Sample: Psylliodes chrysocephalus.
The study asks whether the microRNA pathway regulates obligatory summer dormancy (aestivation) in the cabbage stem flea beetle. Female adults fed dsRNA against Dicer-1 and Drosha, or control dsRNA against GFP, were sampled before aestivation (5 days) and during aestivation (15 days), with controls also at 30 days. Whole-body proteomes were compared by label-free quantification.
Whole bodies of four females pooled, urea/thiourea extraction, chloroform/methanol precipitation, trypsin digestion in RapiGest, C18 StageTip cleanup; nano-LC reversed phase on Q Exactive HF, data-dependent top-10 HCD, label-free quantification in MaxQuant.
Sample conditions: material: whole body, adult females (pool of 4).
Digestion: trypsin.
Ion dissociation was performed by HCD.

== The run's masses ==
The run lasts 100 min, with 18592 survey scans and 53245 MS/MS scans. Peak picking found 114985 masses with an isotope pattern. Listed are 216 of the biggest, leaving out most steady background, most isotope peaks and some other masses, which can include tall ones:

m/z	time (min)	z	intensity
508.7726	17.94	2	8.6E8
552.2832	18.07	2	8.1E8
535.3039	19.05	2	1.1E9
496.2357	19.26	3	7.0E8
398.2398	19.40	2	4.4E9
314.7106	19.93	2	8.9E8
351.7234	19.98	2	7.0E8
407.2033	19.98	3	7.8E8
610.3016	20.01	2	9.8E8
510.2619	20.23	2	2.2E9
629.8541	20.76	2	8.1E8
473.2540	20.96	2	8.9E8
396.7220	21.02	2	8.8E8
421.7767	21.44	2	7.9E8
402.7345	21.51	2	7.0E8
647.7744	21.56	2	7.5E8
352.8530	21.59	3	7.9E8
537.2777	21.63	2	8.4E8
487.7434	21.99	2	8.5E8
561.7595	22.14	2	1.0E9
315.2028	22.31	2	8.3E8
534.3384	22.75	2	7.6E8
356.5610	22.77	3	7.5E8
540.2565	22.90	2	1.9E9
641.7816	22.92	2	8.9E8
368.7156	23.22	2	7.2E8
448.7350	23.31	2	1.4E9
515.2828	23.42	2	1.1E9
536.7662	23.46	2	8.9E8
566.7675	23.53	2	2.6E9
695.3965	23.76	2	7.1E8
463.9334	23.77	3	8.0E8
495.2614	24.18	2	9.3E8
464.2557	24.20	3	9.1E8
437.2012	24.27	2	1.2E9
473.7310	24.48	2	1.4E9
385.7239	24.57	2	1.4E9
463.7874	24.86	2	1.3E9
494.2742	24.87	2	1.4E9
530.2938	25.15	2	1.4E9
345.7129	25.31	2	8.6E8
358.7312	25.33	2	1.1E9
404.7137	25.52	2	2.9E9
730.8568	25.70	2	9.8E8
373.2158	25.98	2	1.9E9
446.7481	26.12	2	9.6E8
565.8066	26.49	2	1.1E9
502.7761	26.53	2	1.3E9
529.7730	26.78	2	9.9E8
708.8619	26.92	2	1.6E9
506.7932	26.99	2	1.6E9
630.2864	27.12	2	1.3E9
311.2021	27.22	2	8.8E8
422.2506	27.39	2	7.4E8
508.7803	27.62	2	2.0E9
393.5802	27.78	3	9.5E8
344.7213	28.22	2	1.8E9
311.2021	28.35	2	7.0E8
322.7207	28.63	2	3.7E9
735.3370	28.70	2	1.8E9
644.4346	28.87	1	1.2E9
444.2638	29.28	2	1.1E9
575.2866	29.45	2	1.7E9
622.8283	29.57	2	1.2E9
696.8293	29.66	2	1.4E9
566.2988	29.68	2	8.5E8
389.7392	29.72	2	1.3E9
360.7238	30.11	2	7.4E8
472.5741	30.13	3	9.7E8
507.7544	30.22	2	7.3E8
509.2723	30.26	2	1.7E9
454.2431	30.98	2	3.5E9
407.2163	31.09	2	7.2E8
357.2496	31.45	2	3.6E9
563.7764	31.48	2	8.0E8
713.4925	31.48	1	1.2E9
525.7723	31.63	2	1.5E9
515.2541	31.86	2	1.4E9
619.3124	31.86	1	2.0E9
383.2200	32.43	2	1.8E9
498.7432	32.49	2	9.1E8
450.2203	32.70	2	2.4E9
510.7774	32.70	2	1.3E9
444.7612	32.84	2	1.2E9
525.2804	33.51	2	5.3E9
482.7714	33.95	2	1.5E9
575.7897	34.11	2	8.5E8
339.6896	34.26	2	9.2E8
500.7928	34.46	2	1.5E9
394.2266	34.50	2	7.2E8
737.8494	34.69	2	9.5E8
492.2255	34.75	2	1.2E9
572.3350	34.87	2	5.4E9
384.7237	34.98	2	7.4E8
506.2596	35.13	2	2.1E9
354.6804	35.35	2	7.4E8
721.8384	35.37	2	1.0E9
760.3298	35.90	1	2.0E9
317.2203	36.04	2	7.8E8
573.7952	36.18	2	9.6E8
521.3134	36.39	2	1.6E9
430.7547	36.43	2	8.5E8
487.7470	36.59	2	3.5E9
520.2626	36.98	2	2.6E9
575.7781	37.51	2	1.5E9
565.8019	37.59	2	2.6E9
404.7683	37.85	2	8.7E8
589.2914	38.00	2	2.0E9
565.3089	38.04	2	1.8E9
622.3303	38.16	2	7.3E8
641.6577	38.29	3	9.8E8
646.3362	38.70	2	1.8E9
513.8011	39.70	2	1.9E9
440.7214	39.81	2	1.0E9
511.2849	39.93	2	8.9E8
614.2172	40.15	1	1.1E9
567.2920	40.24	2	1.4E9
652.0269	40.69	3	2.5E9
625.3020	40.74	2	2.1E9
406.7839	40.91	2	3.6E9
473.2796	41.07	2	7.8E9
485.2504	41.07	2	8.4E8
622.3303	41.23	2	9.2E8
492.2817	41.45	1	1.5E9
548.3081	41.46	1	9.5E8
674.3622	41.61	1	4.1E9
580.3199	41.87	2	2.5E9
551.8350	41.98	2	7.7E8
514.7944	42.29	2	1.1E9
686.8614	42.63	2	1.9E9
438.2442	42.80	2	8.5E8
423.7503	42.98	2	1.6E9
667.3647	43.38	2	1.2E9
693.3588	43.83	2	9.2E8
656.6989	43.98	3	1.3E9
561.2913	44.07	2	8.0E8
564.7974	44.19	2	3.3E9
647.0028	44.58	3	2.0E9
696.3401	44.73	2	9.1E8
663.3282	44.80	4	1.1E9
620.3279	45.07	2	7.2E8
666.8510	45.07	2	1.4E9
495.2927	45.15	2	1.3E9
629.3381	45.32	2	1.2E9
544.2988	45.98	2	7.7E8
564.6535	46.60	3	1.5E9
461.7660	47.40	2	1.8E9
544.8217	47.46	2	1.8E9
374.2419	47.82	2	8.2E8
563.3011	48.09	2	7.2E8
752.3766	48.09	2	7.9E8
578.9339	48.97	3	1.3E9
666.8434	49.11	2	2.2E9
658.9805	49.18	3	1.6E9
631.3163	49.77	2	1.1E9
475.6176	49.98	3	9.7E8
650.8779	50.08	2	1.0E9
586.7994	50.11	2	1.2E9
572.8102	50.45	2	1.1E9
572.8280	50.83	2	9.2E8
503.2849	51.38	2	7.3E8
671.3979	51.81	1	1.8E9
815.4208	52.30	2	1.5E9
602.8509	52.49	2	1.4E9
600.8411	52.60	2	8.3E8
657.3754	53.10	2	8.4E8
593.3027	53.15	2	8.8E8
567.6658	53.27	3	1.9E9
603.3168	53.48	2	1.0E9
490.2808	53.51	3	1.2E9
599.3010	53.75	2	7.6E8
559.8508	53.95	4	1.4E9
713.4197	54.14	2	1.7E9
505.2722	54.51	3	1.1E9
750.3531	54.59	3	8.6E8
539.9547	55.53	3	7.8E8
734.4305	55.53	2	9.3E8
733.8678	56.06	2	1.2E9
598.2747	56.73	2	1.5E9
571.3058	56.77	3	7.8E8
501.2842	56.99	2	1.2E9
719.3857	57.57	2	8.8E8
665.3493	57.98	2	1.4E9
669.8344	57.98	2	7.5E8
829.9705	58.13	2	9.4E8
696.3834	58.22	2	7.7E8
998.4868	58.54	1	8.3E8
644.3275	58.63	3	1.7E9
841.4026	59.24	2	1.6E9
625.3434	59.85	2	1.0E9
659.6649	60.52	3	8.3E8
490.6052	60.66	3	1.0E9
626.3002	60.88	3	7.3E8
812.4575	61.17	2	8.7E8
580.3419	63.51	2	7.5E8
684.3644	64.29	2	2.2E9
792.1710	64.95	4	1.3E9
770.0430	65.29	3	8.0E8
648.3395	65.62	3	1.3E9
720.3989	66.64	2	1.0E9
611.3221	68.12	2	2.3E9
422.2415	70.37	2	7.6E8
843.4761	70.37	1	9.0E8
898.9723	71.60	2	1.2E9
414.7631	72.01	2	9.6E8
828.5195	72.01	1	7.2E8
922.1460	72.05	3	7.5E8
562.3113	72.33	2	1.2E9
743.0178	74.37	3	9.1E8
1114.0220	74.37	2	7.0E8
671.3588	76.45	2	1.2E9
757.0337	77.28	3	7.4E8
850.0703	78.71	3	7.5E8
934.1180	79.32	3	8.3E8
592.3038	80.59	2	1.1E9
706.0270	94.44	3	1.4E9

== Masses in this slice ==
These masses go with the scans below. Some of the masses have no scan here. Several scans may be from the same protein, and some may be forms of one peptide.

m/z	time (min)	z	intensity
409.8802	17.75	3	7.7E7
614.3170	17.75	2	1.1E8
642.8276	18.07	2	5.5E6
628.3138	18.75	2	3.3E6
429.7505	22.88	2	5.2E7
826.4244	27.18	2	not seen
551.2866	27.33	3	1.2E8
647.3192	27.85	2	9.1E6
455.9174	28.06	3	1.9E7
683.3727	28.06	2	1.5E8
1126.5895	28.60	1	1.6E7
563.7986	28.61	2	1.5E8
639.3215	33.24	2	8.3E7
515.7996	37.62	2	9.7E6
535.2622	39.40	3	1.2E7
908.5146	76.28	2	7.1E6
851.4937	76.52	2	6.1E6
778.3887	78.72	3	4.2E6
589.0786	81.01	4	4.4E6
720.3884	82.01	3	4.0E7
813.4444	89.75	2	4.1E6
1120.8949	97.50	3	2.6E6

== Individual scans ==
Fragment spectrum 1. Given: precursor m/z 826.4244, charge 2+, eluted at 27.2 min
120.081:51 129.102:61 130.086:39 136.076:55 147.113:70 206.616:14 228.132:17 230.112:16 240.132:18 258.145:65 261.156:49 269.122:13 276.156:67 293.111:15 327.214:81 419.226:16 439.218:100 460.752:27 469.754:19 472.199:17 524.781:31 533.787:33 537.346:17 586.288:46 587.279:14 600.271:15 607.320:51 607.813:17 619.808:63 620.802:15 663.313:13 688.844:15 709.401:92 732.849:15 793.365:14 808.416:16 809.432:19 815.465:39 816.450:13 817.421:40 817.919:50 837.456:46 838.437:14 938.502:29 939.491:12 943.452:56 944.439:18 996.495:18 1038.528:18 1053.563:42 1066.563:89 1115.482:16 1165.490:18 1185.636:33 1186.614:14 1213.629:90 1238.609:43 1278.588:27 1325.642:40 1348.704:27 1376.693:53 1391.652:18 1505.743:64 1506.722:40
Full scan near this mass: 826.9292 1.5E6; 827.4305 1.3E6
Labelled peaks: 147.113 = y1+ +K, 276.156 = y2+ +E, 439.218 = y3+ +Y, 586.288 = y4+ +F, 943.452 = y8+, 1115.482 = y10+ +GD, 1325.642 = y12+ +PI, 663.313 = y12++, 327.214 = b3+ +AVR, 537.346 = b5+ +PI, 709.401 = b7+ +GD, 837.456 = b9+ +GA, 419.226 = b9++, 938.502 = b10+ +T, 469.754 = b10++, 1066.563 = b11+ +Q, 533.787 = b11++, 1213.629 = b12+ +F, 607.320 = b12++, 1376.693 = b13+ +Y, 688.844 = b13++, 1505.743 = b14+ +E, 129.102 = y1-H2O+, 130.086 = y1-NH3+, 258.145 = y2-H2O+, 732.849 = y13-NH3++, 460.752 = b10-H2O++, 524.781 = b11-H2O++, 1185.636 = a12+, 1348.704 = a13+, 817.421 = parent-H2O++, 817.919 = parent-NH3++, 230.112 = internal TQ, 293.111 = internal YE, 120.081 = immonium F, 136.076 = immonium Y
Shortlist:
  AVRPIGDGATQFYEK (confidence 0.99)

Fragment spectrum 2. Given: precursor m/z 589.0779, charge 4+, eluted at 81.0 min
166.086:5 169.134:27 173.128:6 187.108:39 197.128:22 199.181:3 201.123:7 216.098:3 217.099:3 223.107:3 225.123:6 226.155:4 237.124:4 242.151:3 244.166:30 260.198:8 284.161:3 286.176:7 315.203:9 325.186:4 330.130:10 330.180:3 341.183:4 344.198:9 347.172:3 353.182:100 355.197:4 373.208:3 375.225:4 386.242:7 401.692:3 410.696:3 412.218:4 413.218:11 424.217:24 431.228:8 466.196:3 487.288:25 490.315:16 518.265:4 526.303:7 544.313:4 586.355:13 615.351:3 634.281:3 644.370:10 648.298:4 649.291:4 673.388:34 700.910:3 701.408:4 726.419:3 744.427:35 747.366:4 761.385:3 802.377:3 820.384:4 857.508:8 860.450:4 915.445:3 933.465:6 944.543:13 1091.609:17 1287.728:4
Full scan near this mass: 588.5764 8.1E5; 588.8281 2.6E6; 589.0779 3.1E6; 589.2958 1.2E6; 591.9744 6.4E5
Labelled peaks: 244.166 = y2+ +PK, 315.203 = y3+ +A, 386.242 = y4+ +A, 487.288 = y5+ +T, 586.355 = y6+ +V, 673.388 = y7+ +S, 744.427 = y8+ +A, 857.508 = y9+ +L, 944.543 = y10+ +S, 1091.609 = y11+ +F, 1287.728 = y13+ +PV, 644.370 = y13++, 700.910 = y14++ +L, 187.108 = b2+ +SV, 286.176 = b3+ +V, 373.208 = b4+ +S, 226.155 = y2-H2O+, 726.419 = y8-H2O+, 355.197 = b4-H2O+, 518.265 = b5-H2O+, 820.384 = b8-H2O+, 933.465 = b9-H2O+, 169.134 = internal PV-CO, 173.128 = internal SI-CO, 197.128 = internal PV, 201.123 = internal SI, 216.098 = internal NT, 341.183 = internal TAAP, 344.198 = internal PVF, 431.228 = internal PVFS, 466.196 = internal SYNT, 544.313 = internal PVFSL, 615.351 = internal PVFSLA, 701.408 = y14++ isotope
Shortlist:
  SVVSYNTSILPVFSLASVTAAPK picked at isotope +2 (confidence 0.99)

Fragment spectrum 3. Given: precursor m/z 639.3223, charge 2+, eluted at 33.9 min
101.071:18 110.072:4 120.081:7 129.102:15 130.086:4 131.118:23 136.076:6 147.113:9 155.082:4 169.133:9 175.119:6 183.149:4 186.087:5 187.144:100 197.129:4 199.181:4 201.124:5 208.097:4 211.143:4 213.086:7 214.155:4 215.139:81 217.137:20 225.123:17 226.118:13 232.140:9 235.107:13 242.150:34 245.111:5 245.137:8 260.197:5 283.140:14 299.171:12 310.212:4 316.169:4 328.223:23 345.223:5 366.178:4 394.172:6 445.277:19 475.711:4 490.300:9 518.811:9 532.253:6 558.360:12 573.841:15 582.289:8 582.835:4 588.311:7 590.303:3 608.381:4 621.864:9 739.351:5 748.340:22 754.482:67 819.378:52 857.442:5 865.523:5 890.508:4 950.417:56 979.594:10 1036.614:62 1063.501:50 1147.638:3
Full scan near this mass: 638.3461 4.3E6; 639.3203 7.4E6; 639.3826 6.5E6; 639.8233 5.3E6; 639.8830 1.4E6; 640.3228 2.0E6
Labelled peaks: 175.119 = y1+ +R, 232.140 = y2+ +G, 345.223 = y3+ +I, 588.311 = y5+ +NE, 748.340 = y6+ +C(cam), 819.378 = y7+ +A, 950.417 = y8+ +M, 475.711 = y8++, 1063.501 = y9+ +I, 532.253 = y9++, 215.139 = b2+ +TI, 328.223 = b3+ +I, 197.129 = b2-H2O+, 310.212 = b3-H2O+, 187.144 = a2+, 316.169 = internal IMA
Shortlist:
  TIIMAC(cam)NEIGR (confidence 0.99)
Apparently also in the isolation window: IQGPQPVIGQIK [z=2] - 147.113 = y1+, 242.150 = b2+, 260.197 = y2+, 299.171 = b3+, 445.277 = y4+, 558.360 = y5+, 754.482 = y7+, 890.508 = b9+, 979.594 = y9+, 1036.614 = y10+

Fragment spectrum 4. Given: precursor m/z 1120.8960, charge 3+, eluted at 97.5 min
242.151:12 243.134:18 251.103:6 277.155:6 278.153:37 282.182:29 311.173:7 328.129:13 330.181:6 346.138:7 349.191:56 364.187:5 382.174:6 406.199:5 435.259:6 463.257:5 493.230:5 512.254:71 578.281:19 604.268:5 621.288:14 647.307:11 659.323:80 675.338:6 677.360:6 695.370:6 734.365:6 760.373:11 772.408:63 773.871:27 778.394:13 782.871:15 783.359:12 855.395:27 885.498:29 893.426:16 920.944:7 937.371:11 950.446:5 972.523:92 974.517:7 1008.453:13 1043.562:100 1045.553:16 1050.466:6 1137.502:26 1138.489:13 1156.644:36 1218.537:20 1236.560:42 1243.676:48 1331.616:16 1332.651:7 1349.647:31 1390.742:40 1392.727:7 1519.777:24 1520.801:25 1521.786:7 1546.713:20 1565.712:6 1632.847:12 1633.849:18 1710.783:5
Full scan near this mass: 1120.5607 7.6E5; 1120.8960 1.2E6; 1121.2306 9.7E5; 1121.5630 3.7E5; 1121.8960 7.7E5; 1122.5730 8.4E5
Labelled peaks: 278.153 = y2+ +MK, 349.191 = y3+ +A, 512.254 = y4+ +Y, 659.323 = y5+ +F, 772.408 = y6+ +L, 885.498 = y7+ +L, 972.523 = y8+ +S, 1043.562 = y9+ +A, 1156.644 = y10+ +L, 1243.676 = y11+ +S, 1390.742 = y12+ +F, 1519.777 = y13+ +E, 463.257 = b4+, 578.281 = b5+ +D, 778.394 = b7+ +SL, 893.426 = b8+ +D, 1008.453 = b9+ +D, 1137.502 = b10+ +E, 1236.560 = b11+ +V, 1349.647 = b12+ +I, 282.182 = b3-H2O+, 647.307 = b6-H2O+, 1546.713 = b14-H2O+, 1710.783 = b15-NH3+, 435.259 = a4+, 242.151 = internal IQ, 243.134 = internal LE, 251.103 = internal SY, 277.155 = internal YL, 364.187 = internal SYL, 382.174 = internal FYA, 406.199 = internal YLE, 493.230 = internal SYLE
Shortlist:
  LSVYDSLDDEVIQSYLEFSLASLLFYAMK picked at isotope +1 (confidence 0.99)

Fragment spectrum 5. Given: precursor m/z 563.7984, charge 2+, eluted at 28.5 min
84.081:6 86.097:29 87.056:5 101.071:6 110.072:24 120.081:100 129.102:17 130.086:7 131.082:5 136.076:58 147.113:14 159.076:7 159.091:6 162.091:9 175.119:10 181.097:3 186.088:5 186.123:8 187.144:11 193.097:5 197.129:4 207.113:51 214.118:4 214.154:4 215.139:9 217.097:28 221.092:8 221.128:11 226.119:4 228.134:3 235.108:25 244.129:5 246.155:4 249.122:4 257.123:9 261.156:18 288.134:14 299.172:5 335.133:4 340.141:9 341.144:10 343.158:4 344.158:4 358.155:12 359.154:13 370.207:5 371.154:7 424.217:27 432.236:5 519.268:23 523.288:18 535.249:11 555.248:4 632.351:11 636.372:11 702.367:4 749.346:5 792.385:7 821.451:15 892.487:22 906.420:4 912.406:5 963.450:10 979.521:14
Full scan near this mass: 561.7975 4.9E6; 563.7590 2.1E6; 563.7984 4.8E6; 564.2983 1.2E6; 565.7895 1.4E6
Labelled peaks: 147.113 = y1+ +K, 261.156 = y2+ +N, 424.217 = y3+ +Y, 523.288 = y4+ +V, 636.372 = y5+ +I, 821.451 = y7+ +GQ, 892.487 = y8+ +A, 979.521 = y9+ +S, 235.108 = b2+ +FS, 129.102 = y1-H2O+, 130.086 = y1-NH3+, 244.129 = y2-NH3+, 217.097 = b2-H2O+, 288.134 = b3-H2O+, 963.450 = b9-NH3+, 207.113 = a2+, 131.082 = internal SA-CO, 159.076 = internal SA, 186.088 = internal GQ, 257.123 = internal AGQ, 299.172 = internal GQI, 344.158 = internal SAGQ, 370.207 = internal AGQI, 84.081 = immonium K-NH3, 86.097 = immonium L/I, 87.056 = immonium N, 101.071 = immonium Q, 120.081 = immonium F, 136.076 = immonium Y
Shortlist:
  FSAGQIVYNK (confidence 0.99)

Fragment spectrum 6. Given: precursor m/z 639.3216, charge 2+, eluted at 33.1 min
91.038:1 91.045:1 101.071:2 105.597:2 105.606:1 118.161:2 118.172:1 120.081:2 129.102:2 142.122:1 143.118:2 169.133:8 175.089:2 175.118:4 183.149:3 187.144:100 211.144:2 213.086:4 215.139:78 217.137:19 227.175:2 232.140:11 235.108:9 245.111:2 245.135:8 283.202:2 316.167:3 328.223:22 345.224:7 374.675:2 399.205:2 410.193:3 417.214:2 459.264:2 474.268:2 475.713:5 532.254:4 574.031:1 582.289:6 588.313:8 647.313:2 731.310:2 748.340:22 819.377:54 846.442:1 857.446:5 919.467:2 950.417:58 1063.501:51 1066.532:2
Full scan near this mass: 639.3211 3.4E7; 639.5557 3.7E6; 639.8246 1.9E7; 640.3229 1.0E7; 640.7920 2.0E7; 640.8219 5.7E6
Same precursor as scan 3. Recurring here: scan 3's y3+, y5+, y6+, y7+, y8+, y8++, y9+ and y9++.
Labelled peaks: 175.118 = y1+ +R, 232.140 = y2+ +G, 345.224 = y3+ +I, 474.268 = y4+ +E, 588.313 = y5+ +N, 748.340 = y6+ +C(cam), 374.675 = y6++, 819.377 = y7+ +A, 410.193 = y7++, 950.417 = y8+ +M, 475.713 = y8++, 1063.501 = y9+ +I, 532.254 = y9++, 215.139 = b2+ +TI, 328.223 = b3+ +I, 459.264 = b4+ +M, 731.310 = y6-NH3+, 187.144 = a2+, 227.175 = internal II, 316.167 = internal IMA
Shortlist:
  TIIMAC(cam)NEIGR (confidence 0.99)

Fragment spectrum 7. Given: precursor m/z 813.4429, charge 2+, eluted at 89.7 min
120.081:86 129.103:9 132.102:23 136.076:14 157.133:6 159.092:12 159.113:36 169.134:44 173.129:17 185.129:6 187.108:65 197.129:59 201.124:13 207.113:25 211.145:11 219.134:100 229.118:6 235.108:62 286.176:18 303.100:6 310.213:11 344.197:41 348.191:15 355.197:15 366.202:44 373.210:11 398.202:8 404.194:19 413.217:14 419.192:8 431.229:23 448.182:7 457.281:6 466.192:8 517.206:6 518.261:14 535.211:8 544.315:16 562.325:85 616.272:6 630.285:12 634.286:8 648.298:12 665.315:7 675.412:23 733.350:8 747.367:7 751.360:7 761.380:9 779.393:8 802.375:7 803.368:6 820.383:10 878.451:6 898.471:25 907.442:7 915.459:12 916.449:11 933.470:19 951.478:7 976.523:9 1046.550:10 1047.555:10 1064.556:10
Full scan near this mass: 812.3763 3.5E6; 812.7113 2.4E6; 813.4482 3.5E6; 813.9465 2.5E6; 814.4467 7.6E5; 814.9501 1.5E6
Labelled peaks: 132.102 = y1+ +L, 219.134 = y2+ +S, 366.202 = y3+ +F, 562.325 = y5+ +PV, 675.412 = y6+ +L, 187.108 = b2+ +SV, 286.176 = b3+ +V, 373.210 = b4+ +S, 751.360 = b7+ +YNT, 951.478 = b9+ +SI, 1064.556 = b10+ +L, 201.124 = y2-H2O+, 348.191 = y3-H2O+, 544.315 = y5-H2O+, 355.197 = b4-H2O+, 518.261 = b5-H2O+, 733.350 = b7-H2O+, 820.383 = b8-H2O+, 933.470 = b9-H2O+, 1046.550 = b10-H2O+, 159.113 = a2+, 169.134 = internal PV-CO, 197.129 = internal PV, 207.113 = internal FS-CO, 211.145 = internal LP, 235.108 = internal FS, 310.213 = internal LPV, 344.197 = internal PVF, 431.229 = internal PVFS, 457.281 = internal LPVF, 466.192 = internal SYNT, 120.081 = immonium F, 136.076 = immonium Y, 1047.555 = b10-H2O+ isotope
Shortlist:
  SVVSYNTSILPVFSL (confidence 0.99)

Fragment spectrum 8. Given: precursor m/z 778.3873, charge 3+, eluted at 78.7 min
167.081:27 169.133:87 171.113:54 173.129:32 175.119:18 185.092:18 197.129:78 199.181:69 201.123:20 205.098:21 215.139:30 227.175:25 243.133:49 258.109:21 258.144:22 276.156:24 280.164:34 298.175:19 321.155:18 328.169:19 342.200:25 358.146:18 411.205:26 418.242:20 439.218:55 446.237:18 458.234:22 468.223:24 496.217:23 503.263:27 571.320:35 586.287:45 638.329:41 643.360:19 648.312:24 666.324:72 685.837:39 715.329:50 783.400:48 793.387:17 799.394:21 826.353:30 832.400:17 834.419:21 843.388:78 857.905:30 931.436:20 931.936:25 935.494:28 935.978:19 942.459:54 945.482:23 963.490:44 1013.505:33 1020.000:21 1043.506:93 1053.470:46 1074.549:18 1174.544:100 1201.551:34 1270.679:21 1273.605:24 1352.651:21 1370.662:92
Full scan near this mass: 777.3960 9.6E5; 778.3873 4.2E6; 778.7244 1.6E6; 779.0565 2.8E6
Labelled peaks: 276.156 = y2+ +EK, 439.218 = y3+ +Y, 586.287 = y4+ +F, 715.329 = y5+ +E, 843.388 = y6+ +Q, 942.459 = y7+ +V, 1043.506 = y8+ +T, 1174.544 = y9+ +M, 1273.605 = y10+ +V, 1370.662 = y11+ +P, 685.837 = y11++, 834.419 = y14++ +PSL, 171.113 = b2+ +AV, 446.237 = b5+ +FGA, 503.263 = b6+ +G, 666.324 = b7+ +Y, 963.490 = b10+ +PSL, 258.144 = y2-H2O+, 826.353 = y6-NH3+, 1352.651 = y11-H2O+, 648.312 = b7-H2O+, 832.400 = b9-H2O+, 945.482 = b10-H2O+, 418.242 = a5+, 638.329 = a7+, 935.494 = a10+, 167.081 = internal PS-H2O, 169.133 = internal PV-CO, 173.129 = internal SL-CO, 185.092 = internal PS, 197.129 = internal PV, 201.123 = internal SL, 205.098 = internal FG, 258.109 = internal QE, 280.164 = internal PSL-H2O, 298.175 = internal PSL, 328.169 = internal PVM
Shortlist:
  AVFGAGYPSLPVMTVQEFYEK (confidence 0.99)

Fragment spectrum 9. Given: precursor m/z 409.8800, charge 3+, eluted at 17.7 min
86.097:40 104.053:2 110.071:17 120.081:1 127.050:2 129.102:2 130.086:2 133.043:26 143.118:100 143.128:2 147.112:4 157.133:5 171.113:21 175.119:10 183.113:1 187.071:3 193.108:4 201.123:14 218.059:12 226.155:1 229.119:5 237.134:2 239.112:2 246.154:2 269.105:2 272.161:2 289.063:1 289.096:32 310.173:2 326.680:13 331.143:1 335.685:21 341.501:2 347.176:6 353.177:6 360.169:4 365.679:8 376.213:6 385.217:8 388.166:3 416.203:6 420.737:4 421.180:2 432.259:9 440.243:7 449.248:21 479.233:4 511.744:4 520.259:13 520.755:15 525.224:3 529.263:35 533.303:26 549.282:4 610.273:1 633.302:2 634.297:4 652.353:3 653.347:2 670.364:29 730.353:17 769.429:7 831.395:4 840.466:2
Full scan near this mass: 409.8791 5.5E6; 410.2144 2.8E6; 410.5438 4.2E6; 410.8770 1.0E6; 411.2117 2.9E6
Labelled peaks: 175.119 = y1+ +R, 246.154 = y2+ +A, 432.259 = y4+ +SV, 533.303 = y5+ +T, 670.364 = y6+ +H, 335.685 = y6++, 769.429 = y7+ +V, 385.217 = y7++, 840.466 = y8+ +A, 420.737 = y8++, 449.248 = y9++ +G, 529.263 = y10++ +C(cam), 353.177 = y10+++, 171.113 = b2+ +GL, 331.143 = b3+ +C(cam), 388.166 = b4+ +G, 652.353 = y6-H2O+, 326.680 = y6-H2O++, 376.213 = y7-H2O++, 440.243 = y9-H2O++, 520.259 = y10-H2O++, 520.755 = y10-NH3++, 143.118 = a2+, 360.169 = a4+, 218.059 = internal C(cam)G, 237.134 = internal VH, 239.112 = internal HT, 289.096 = internal C(cam)GA, 86.097 = immonium L/I, 110.071 = immonium H, 133.043 = immonium C(cam)
Shortlist:
  GLC(cam)GAVHTSVAR (confidence 0.99)

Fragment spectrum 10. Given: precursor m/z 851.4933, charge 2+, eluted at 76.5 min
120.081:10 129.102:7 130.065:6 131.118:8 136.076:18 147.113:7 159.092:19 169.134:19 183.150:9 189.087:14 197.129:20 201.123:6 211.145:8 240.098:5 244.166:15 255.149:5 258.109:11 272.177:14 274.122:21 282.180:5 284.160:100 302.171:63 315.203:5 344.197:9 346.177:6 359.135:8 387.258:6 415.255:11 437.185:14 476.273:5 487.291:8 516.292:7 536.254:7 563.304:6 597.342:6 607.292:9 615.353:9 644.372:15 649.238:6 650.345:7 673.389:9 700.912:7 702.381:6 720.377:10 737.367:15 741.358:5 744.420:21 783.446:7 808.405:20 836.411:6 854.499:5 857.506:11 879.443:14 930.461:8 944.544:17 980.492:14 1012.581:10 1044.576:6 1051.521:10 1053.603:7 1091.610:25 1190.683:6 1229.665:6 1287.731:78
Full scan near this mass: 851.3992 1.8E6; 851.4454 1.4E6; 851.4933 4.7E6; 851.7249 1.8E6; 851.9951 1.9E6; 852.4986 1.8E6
Labelled peaks: 147.113 = y1+ +K, 244.166 = y2+ +P, 315.203 = y3+ +A, 487.291 = y5+ +TA, 673.389 = y7+ +SV, 744.420 = y8+ +A, 857.506 = y9+ +L, 944.544 = y10+ +S, 1091.610 = y11+ +F, 1190.683 = y12+ +V, 1287.731 = y13+ +P, 644.372 = y13++, 700.912 = y14++ +L, 189.087 = b2+ +TS, 302.171 = b3+ +I, 415.255 = b4+ +L, 129.102 = y1-H2O+, 284.160 = b3-H2O+, 387.258 = a4+, 169.134 = internal PV-CO, 183.150 = internal LP-CO, 197.129 = internal PV, 201.123 = internal SI, 211.145 = internal LP, 344.197 = internal PVF, 615.353 = internal PVFSLA, 120.081 = immonium F
Shortlist:
  TSILPVFSLASVTAAPK (confidence 0.99)

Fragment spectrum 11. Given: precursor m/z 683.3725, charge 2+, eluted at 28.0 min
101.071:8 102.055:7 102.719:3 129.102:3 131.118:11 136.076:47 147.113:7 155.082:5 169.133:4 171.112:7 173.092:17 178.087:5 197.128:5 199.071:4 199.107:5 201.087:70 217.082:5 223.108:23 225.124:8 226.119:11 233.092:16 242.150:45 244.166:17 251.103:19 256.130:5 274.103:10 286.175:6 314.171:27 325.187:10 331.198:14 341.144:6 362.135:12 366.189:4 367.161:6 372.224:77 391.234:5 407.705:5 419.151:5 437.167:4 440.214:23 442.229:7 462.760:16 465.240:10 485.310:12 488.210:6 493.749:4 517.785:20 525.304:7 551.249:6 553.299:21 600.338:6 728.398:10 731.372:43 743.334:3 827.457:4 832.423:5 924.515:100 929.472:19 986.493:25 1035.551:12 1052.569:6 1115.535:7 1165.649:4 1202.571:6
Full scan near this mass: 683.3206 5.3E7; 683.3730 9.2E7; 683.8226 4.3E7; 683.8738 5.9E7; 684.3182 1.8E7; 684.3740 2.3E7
Labelled peaks: 147.113 = y1+ +K, 372.224 = y3+ +PQ, 485.310 = y4+ +I, 600.338 = y5+ +D, 728.398 = y6+ +Q, 827.457 = y7+ +V, 924.515 = y8+ +P, 462.760 = y8++, 1052.569 = y9+ +Q, 1165.649 = y10+ +I, 201.087 = b2+ +AE, 314.171 = b3+ +I, 442.229 = b4+ +Q, 129.102 = y1-H2O+, 1035.551 = y9-NH3+, 517.785 = y9-H2O++, 173.092 = a2+, 286.175 = a3+, 169.133 = internal PV-CO, 197.128 = internal PV, 226.119 = internal QP, 242.150 = internal IQ, 325.187 = internal QPV, 440.214 = internal PVQD, 553.299 = internal PVQDI, 101.071 = immonium Q, 102.055 = immonium E
Shortlist:
  AEIQPVQDIPQK (confidence 0.99)

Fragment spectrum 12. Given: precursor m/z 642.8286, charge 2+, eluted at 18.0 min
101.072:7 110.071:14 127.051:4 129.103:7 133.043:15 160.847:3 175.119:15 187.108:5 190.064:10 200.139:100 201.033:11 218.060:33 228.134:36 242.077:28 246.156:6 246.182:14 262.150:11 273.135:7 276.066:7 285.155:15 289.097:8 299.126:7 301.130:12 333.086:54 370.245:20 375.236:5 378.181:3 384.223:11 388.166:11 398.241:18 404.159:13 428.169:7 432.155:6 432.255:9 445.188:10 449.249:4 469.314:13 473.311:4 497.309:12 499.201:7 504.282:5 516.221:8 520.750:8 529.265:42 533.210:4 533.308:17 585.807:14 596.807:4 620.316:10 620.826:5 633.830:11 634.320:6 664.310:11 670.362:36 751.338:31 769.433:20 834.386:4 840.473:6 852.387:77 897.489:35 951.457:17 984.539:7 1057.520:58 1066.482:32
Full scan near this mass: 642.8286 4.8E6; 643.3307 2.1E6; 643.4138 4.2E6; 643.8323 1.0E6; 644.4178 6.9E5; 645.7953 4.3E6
Against scan 9, this peptide measures about 57.02 Da heavier. The peaks in common include scan 9's y2+, y4+, y5+, y6+, y7+, y8+, y9++ and y10++. Shifted by that mass: that scan's b2+ to 228.134, b3+ to 388.166, b4+ to 445.188.
Labelled peaks: 175.119 = y1+ +R, 246.156 = y2+ +A, 432.255 = y4+ +SV, 533.308 = y5+ +T, 670.362 = y6+ +H, 769.433 = y7+ +V, 840.473 = y8+ +A, 897.489 = y9+ +G, 449.249 = y9++, 1057.520 = y10+ +C(cam), 529.265 = y10++, 585.807 = y11++ +L, 228.134 = b2+ +(cam)-GL, 388.166 = b3+ +C(cam), 445.188 = b4+ +G, 516.221 = b5+ +A, 520.750 = y10-NH3++, 200.139 = a2+, 634.320 = parent-NH3++, 187.108 = internal SV, 190.064 = internal C(cam)G-CO, 218.060 = internal C(cam)G, 289.097 = internal C(cam)GA, 110.071 = immonium H, 133.043 = immonium C(cam)
Shortlist:
  (cam)-GLC(cam)GAVHTSVAR (confidence 0.80)
  something unlisted (confidence 0.20)

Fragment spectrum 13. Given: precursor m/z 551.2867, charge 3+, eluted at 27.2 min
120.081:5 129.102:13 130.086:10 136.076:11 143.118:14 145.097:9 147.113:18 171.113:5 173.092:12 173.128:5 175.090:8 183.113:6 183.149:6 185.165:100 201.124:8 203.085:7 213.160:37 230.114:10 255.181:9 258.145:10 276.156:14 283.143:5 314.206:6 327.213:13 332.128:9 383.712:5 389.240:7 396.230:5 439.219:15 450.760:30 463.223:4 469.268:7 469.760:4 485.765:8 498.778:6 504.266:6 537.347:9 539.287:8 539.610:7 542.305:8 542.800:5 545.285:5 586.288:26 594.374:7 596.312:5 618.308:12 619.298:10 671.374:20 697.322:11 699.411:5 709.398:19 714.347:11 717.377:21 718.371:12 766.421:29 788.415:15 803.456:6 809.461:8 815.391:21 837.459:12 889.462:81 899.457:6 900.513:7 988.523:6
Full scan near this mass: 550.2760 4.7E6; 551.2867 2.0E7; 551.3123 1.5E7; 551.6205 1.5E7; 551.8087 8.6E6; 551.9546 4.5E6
The same neutral mass as scan 1, in a different charge state and at about the same time. The peaks in common include that scan's b5+, b7+, b9+, b10++, y1+, y2+, y3+ and y4+.
Labelled peaks: 147.113 = y1+ +K, 276.156 = y2+ +E, 439.219 = y3+ +Y, 586.288 = y4+ +F, 714.347 = y5+ +Q, 815.391 = y6+ +T, 171.113 = b2+ +AV, 327.213 = b3+ +R, 537.347 = b5+ +PI, 594.374 = b6+ +G, 709.398 = b7+ +D, 766.421 = b8+ +G, 383.712 = b8++, 837.459 = b9+ +A, 469.760 = b10++ +T, 129.102 = y1-H2O+, 130.086 = y1-NH3+, 258.145 = y2-H2O+, 697.322 = y5-NH3+, 463.223 = y8-H2O++, 143.118 = a2+, 809.461 = a9+, 545.285 = parent-H2O+++, 230.114 = internal GAT, 120.081 = immonium F, 136.076 = immonium Y
Shortlist:
  AVRPIGDGATQFYEK (confidence 0.99)

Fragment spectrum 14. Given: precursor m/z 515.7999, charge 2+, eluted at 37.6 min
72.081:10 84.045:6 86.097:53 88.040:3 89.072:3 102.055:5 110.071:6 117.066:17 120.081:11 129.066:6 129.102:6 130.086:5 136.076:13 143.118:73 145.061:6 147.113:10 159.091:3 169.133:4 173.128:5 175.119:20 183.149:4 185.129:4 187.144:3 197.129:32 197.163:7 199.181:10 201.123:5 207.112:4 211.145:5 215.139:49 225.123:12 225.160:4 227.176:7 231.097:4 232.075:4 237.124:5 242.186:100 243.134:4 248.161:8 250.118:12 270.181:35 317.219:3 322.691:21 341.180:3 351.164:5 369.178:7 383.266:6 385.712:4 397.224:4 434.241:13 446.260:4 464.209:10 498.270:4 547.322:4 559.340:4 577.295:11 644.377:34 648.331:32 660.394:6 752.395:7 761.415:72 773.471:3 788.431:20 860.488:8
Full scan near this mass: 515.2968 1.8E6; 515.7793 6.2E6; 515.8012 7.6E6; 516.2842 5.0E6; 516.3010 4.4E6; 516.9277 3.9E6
Labelled peaks: 175.119 = y1+ +R, 464.209 = y4+ +SSD, 577.295 = y5+ +I, 648.331 = y6+ +A, 761.415 = y7+ +I, 860.488 = y8+ +V, 270.181 = b2+ +(cam)-LV, 383.266 = b3+ +I, 143.118 = a1+, 242.186 = a2+, 173.128 = internal IS-CO, 185.129 = internal IA, 201.123 = internal IS, 72.081 = immonium V, 86.097 = immonium L/I, 88.040 = immonium D
Shortlist:
  (cam)-LVIAISSDR (confidence 0.85)
  something unlisted (confidence 0.15)

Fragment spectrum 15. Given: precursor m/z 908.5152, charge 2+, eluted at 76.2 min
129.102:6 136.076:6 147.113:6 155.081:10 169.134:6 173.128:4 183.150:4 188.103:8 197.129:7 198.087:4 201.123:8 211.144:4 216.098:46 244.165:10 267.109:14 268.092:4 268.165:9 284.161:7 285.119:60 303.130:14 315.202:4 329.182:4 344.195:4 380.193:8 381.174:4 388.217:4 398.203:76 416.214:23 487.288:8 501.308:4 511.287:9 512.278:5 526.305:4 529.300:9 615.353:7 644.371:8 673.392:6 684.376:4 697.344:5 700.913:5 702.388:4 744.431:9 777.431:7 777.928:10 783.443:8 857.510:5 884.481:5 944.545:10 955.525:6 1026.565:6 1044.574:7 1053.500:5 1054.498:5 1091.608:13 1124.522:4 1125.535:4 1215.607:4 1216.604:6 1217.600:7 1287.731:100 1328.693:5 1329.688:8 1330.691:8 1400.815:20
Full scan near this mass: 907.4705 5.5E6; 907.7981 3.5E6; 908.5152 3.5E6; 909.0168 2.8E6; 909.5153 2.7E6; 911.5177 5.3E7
Compared with scan 10, the neutral mass is about 114.04 Da heavier. Shared peaks include that scan's y7+, y8+, y9+, y10+, y11+, y13+, y13++ and y14++. Shifted by that mass: scan 10's b2+ to 303.130 (b3+ here), b3+ to 416.214 (b4+ here), b4+ to 529.300 (b5+ here).
Labelled peaks: 147.113 = y1+ +K, 244.165 = y2+ +P, 315.202 = y3+ +A, 487.288 = y5+ +TA, 673.392 = y7+ +SV, 744.431 = y8+ +A, 857.510 = y9+ +L, 944.545 = y10+ +S, 1091.608 = y11+ +F, 1287.731 = y13+ +PV, 644.371 = y13++, 1400.815 = y14+ +L, 700.913 = y14++, 216.098 = b2+ +NT, 303.130 = b3+ +S, 416.214 = b4+ +I, 529.300 = b5+ +L, 129.102 = y1-H2O+, 198.087 = b2-H2O+, 285.119 = b3-H2O+, 398.203 = b4-H2O+, 511.287 = b5-H2O+, 512.278 = b5-NH3+, 188.103 = a2+, 388.217 = a4+, 169.134 = internal PV-CO, 173.128 = internal SI-CO, 183.150 = internal LP-CO, 197.129 = internal PV, 201.123 = internal SI, 211.144 = internal LP, 344.195 = internal PVF, 615.353 = internal PVFSLA
Shortlist:
  NTSILPVFSLASVTAAPK (confidence 0.99)

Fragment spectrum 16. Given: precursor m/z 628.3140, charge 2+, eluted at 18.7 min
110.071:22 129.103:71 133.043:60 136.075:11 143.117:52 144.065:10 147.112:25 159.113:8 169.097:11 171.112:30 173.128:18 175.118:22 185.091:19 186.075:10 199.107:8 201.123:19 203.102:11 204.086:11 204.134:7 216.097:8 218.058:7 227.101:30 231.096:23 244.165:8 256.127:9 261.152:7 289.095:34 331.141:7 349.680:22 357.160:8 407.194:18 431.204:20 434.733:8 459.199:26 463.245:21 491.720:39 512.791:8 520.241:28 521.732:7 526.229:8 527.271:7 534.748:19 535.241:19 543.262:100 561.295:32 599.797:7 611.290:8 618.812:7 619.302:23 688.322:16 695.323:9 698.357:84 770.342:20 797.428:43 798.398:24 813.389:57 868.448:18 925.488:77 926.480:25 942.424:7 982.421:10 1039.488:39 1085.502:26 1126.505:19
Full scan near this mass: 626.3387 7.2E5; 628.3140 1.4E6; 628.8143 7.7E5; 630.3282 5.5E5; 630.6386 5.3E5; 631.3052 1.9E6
Compared with scan 9, this peptide measures about 28.00 Da heavier. Recurring here: scan 9's b2+, b3+ and y1+. Moved by the same mass, divided by the ion's charge: that scan's y5+ to 561.295, y6+ to 698.357, y6++ to 349.680, y7+ to 797.428, y8+ to 868.448.
Labelled peaks: 175.118 = y1+ +R, 561.295 = y5+, 698.357 = y6+ +H, 349.680 = y6++, 797.428 = y7+ +V, 868.448 = y8+ +A, 434.733 = y8++, 925.488 = y9+ +G, 463.245 = y9++, 1085.502 = y10+ +C(cam), 543.262 = y10++, 599.797 = y11++ +L, 171.112 = b2+ +GL, 331.141 = b3+ +C(cam), 459.199 = b5+ +GA, 695.323 = b7+ +VH, 534.748 = y10-NH3++, 143.117 = a2+, 431.204 = a5+, 619.302 = parent-H2O++, 218.058 = internal C(cam)G, 289.095 = internal C(cam)GA, 110.071 = immonium H, 133.043 = immonium C(cam)
Shortlist:
  GLC(cam)GAVHTS(fo)VAR (confidence 0.65)
  GLC(cam)GAVHT(fo)SVAR (confidence 0.25)
  something unlisted (confidence 0.10)
Positional isomers that this scan does not fully resolve.

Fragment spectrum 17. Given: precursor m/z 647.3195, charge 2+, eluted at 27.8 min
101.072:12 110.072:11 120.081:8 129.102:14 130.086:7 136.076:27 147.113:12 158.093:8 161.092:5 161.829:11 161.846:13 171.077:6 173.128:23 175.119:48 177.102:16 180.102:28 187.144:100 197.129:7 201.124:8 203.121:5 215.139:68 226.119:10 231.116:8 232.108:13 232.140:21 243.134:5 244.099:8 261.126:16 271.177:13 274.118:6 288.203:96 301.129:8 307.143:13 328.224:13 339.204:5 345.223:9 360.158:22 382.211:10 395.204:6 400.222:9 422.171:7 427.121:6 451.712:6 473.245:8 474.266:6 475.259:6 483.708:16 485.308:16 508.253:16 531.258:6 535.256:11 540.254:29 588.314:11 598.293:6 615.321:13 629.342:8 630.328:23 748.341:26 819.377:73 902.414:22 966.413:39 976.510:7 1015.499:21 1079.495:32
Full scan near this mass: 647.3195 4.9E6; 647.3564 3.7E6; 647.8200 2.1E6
Relative to scan 3, this peptide measures about 15.99 Da heavier. Shared peaks include scan 3's b2+, b3+, y1+, y2+, y3+, y5+, y6+ and y7+. Moved by the same mass, divided by the ion's charge: scan 3's y8+ to 966.413, y8++ to 483.708, y9+ to 1079.495, y9++ to 540.254.
Labelled peaks: 175.119 = y1+ +R, 232.140 = y2+ +G, 345.223 = y3+ +I, 474.266 = y4+ +E, 588.314 = y5+ +N, 748.341 = y6+ +C(cam), 819.377 = y7+ +A, 966.413 = y8+ +M(ox), 483.708 = y8++, 1079.495 = y9+ +I, 540.254 = y9++, 215.139 = b2+ +TI, 328.224 = b3+ +I, 475.259 = b4+ +M(ox), 158.093 = y1-NH3+, 902.414 = y8-CH4SO+, 451.712 = y8-CH4SO++, 1015.499 = y9-CH4SO+, 508.253 = y9-CH4SO++, 197.129 = b2-H2O+, 187.144 = a2+, 615.321 = parent-CH4SO++, 243.134 = internal EI, 261.126 = internal IM(ox)
Shortlist:
  TIIM(ox)AC(cam)NEIGR (confidence 0.99)

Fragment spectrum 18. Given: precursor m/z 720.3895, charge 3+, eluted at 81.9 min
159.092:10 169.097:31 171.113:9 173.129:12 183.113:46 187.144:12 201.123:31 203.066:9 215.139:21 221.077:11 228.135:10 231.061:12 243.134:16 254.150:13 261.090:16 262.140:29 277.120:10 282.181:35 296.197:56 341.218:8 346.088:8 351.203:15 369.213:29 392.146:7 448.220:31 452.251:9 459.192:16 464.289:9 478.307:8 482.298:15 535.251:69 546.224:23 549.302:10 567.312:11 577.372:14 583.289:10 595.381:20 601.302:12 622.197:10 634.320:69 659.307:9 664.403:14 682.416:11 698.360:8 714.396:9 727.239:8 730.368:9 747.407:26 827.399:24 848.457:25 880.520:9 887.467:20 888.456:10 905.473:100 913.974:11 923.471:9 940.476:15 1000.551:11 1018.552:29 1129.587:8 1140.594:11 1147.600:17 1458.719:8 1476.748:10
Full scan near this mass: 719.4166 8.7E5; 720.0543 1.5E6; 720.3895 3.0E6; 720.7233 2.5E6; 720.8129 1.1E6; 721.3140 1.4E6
Labelled peaks: none made
Shortlist: not identified

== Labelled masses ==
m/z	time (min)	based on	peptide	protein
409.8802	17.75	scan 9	GLC(cam)GAVHTSVAR	ATP synthase subunit gamma (A0A9P0D5V1)
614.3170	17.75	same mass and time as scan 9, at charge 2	GLC(cam)GAVHTSVAR	ATP synthase subunit gamma (A0A9P0D5V1)
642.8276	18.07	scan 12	(cam)-GLC(cam)GAVHTSVAR (uncertain)	ATP synthase subunit gamma (A0A9P0D5V1), if the peptide is right
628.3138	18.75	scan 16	GLC(cam)GAVHTS(fo)VAR (site uncertain)	ATP synthase subunit gamma (A0A9P0D5V1)
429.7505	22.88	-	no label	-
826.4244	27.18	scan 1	AVRPIGDGATQFYEK	ATP synthase subunit gamma (A0A9P0D5V1)
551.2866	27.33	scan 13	AVRPIGDGATQFYEK	ATP synthase subunit gamma (A0A9P0D5V1)
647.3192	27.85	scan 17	TIIM(ox)AC(cam)NEIGR	ATP synthase subunit gamma (A0A9P0D5V1)
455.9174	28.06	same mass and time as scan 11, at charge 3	AEIQPVQDIPQK	ATP synthase subunit gamma (A0A9P0D5V1)
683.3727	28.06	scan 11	AEIQPVQDIPQK	ATP synthase subunit gamma (A0A9P0D5V1)
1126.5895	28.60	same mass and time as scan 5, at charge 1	FSAGQIVYNK	ATP synthase subunit gamma (A0A9P0D5V1)
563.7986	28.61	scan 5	FSAGQIVYNK	ATP synthase subunit gamma (A0A9P0D5V1)
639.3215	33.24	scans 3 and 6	TIIMAC(cam)NEIGR	ATP synthase subunit gamma (A0A9P0D5V1)
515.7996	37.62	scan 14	(cam)-LVIAISSDR	ATP synthase subunit gamma (A0A9P0D5V1)
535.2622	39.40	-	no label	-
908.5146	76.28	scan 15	NTSILPVFSLASVTAAPK	ATP synthase subunit gamma (A0A9P0D5V1)
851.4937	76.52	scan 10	TSILPVFSLASVTAAPK	ATP synthase subunit gamma (A0A9P0D5V1)
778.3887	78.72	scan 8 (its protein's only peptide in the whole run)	AVFGAGYPSLPVMTVQEFYEK	Immunoglobulin-binding protein 1 (A0A9P0CRM7) (rests on one peptide)
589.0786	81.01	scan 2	SVVSYNTSILPVFSLASVTAAPK picked at isotope +2	ATP synthase subunit gamma (A0A9P0D5V1)
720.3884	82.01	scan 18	no label	-
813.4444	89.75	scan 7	SVVSYNTSILPVFSL	ATP synthase subunit gamma (A0A9P0D5V1)
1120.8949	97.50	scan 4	LSVYDSLDDEVIQSYLEFSLASLLFYAMK picked at isotope +1	ATP synthase subunit gamma (A0A9P0D5V1)

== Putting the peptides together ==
- Scans 1, 2, 3, 4, 5, 6, 7, 9, 10, 11, 13, 14, 15, 16 and 17: 11 peptides of ATP synthase subunit gamma (PSYICH_LOCUS10822, A0A9P0D5V1). These scans cover residues 67-114, 147-157, 179-188 and 191-242 of its 296 residues. Scan 12 may belong here too.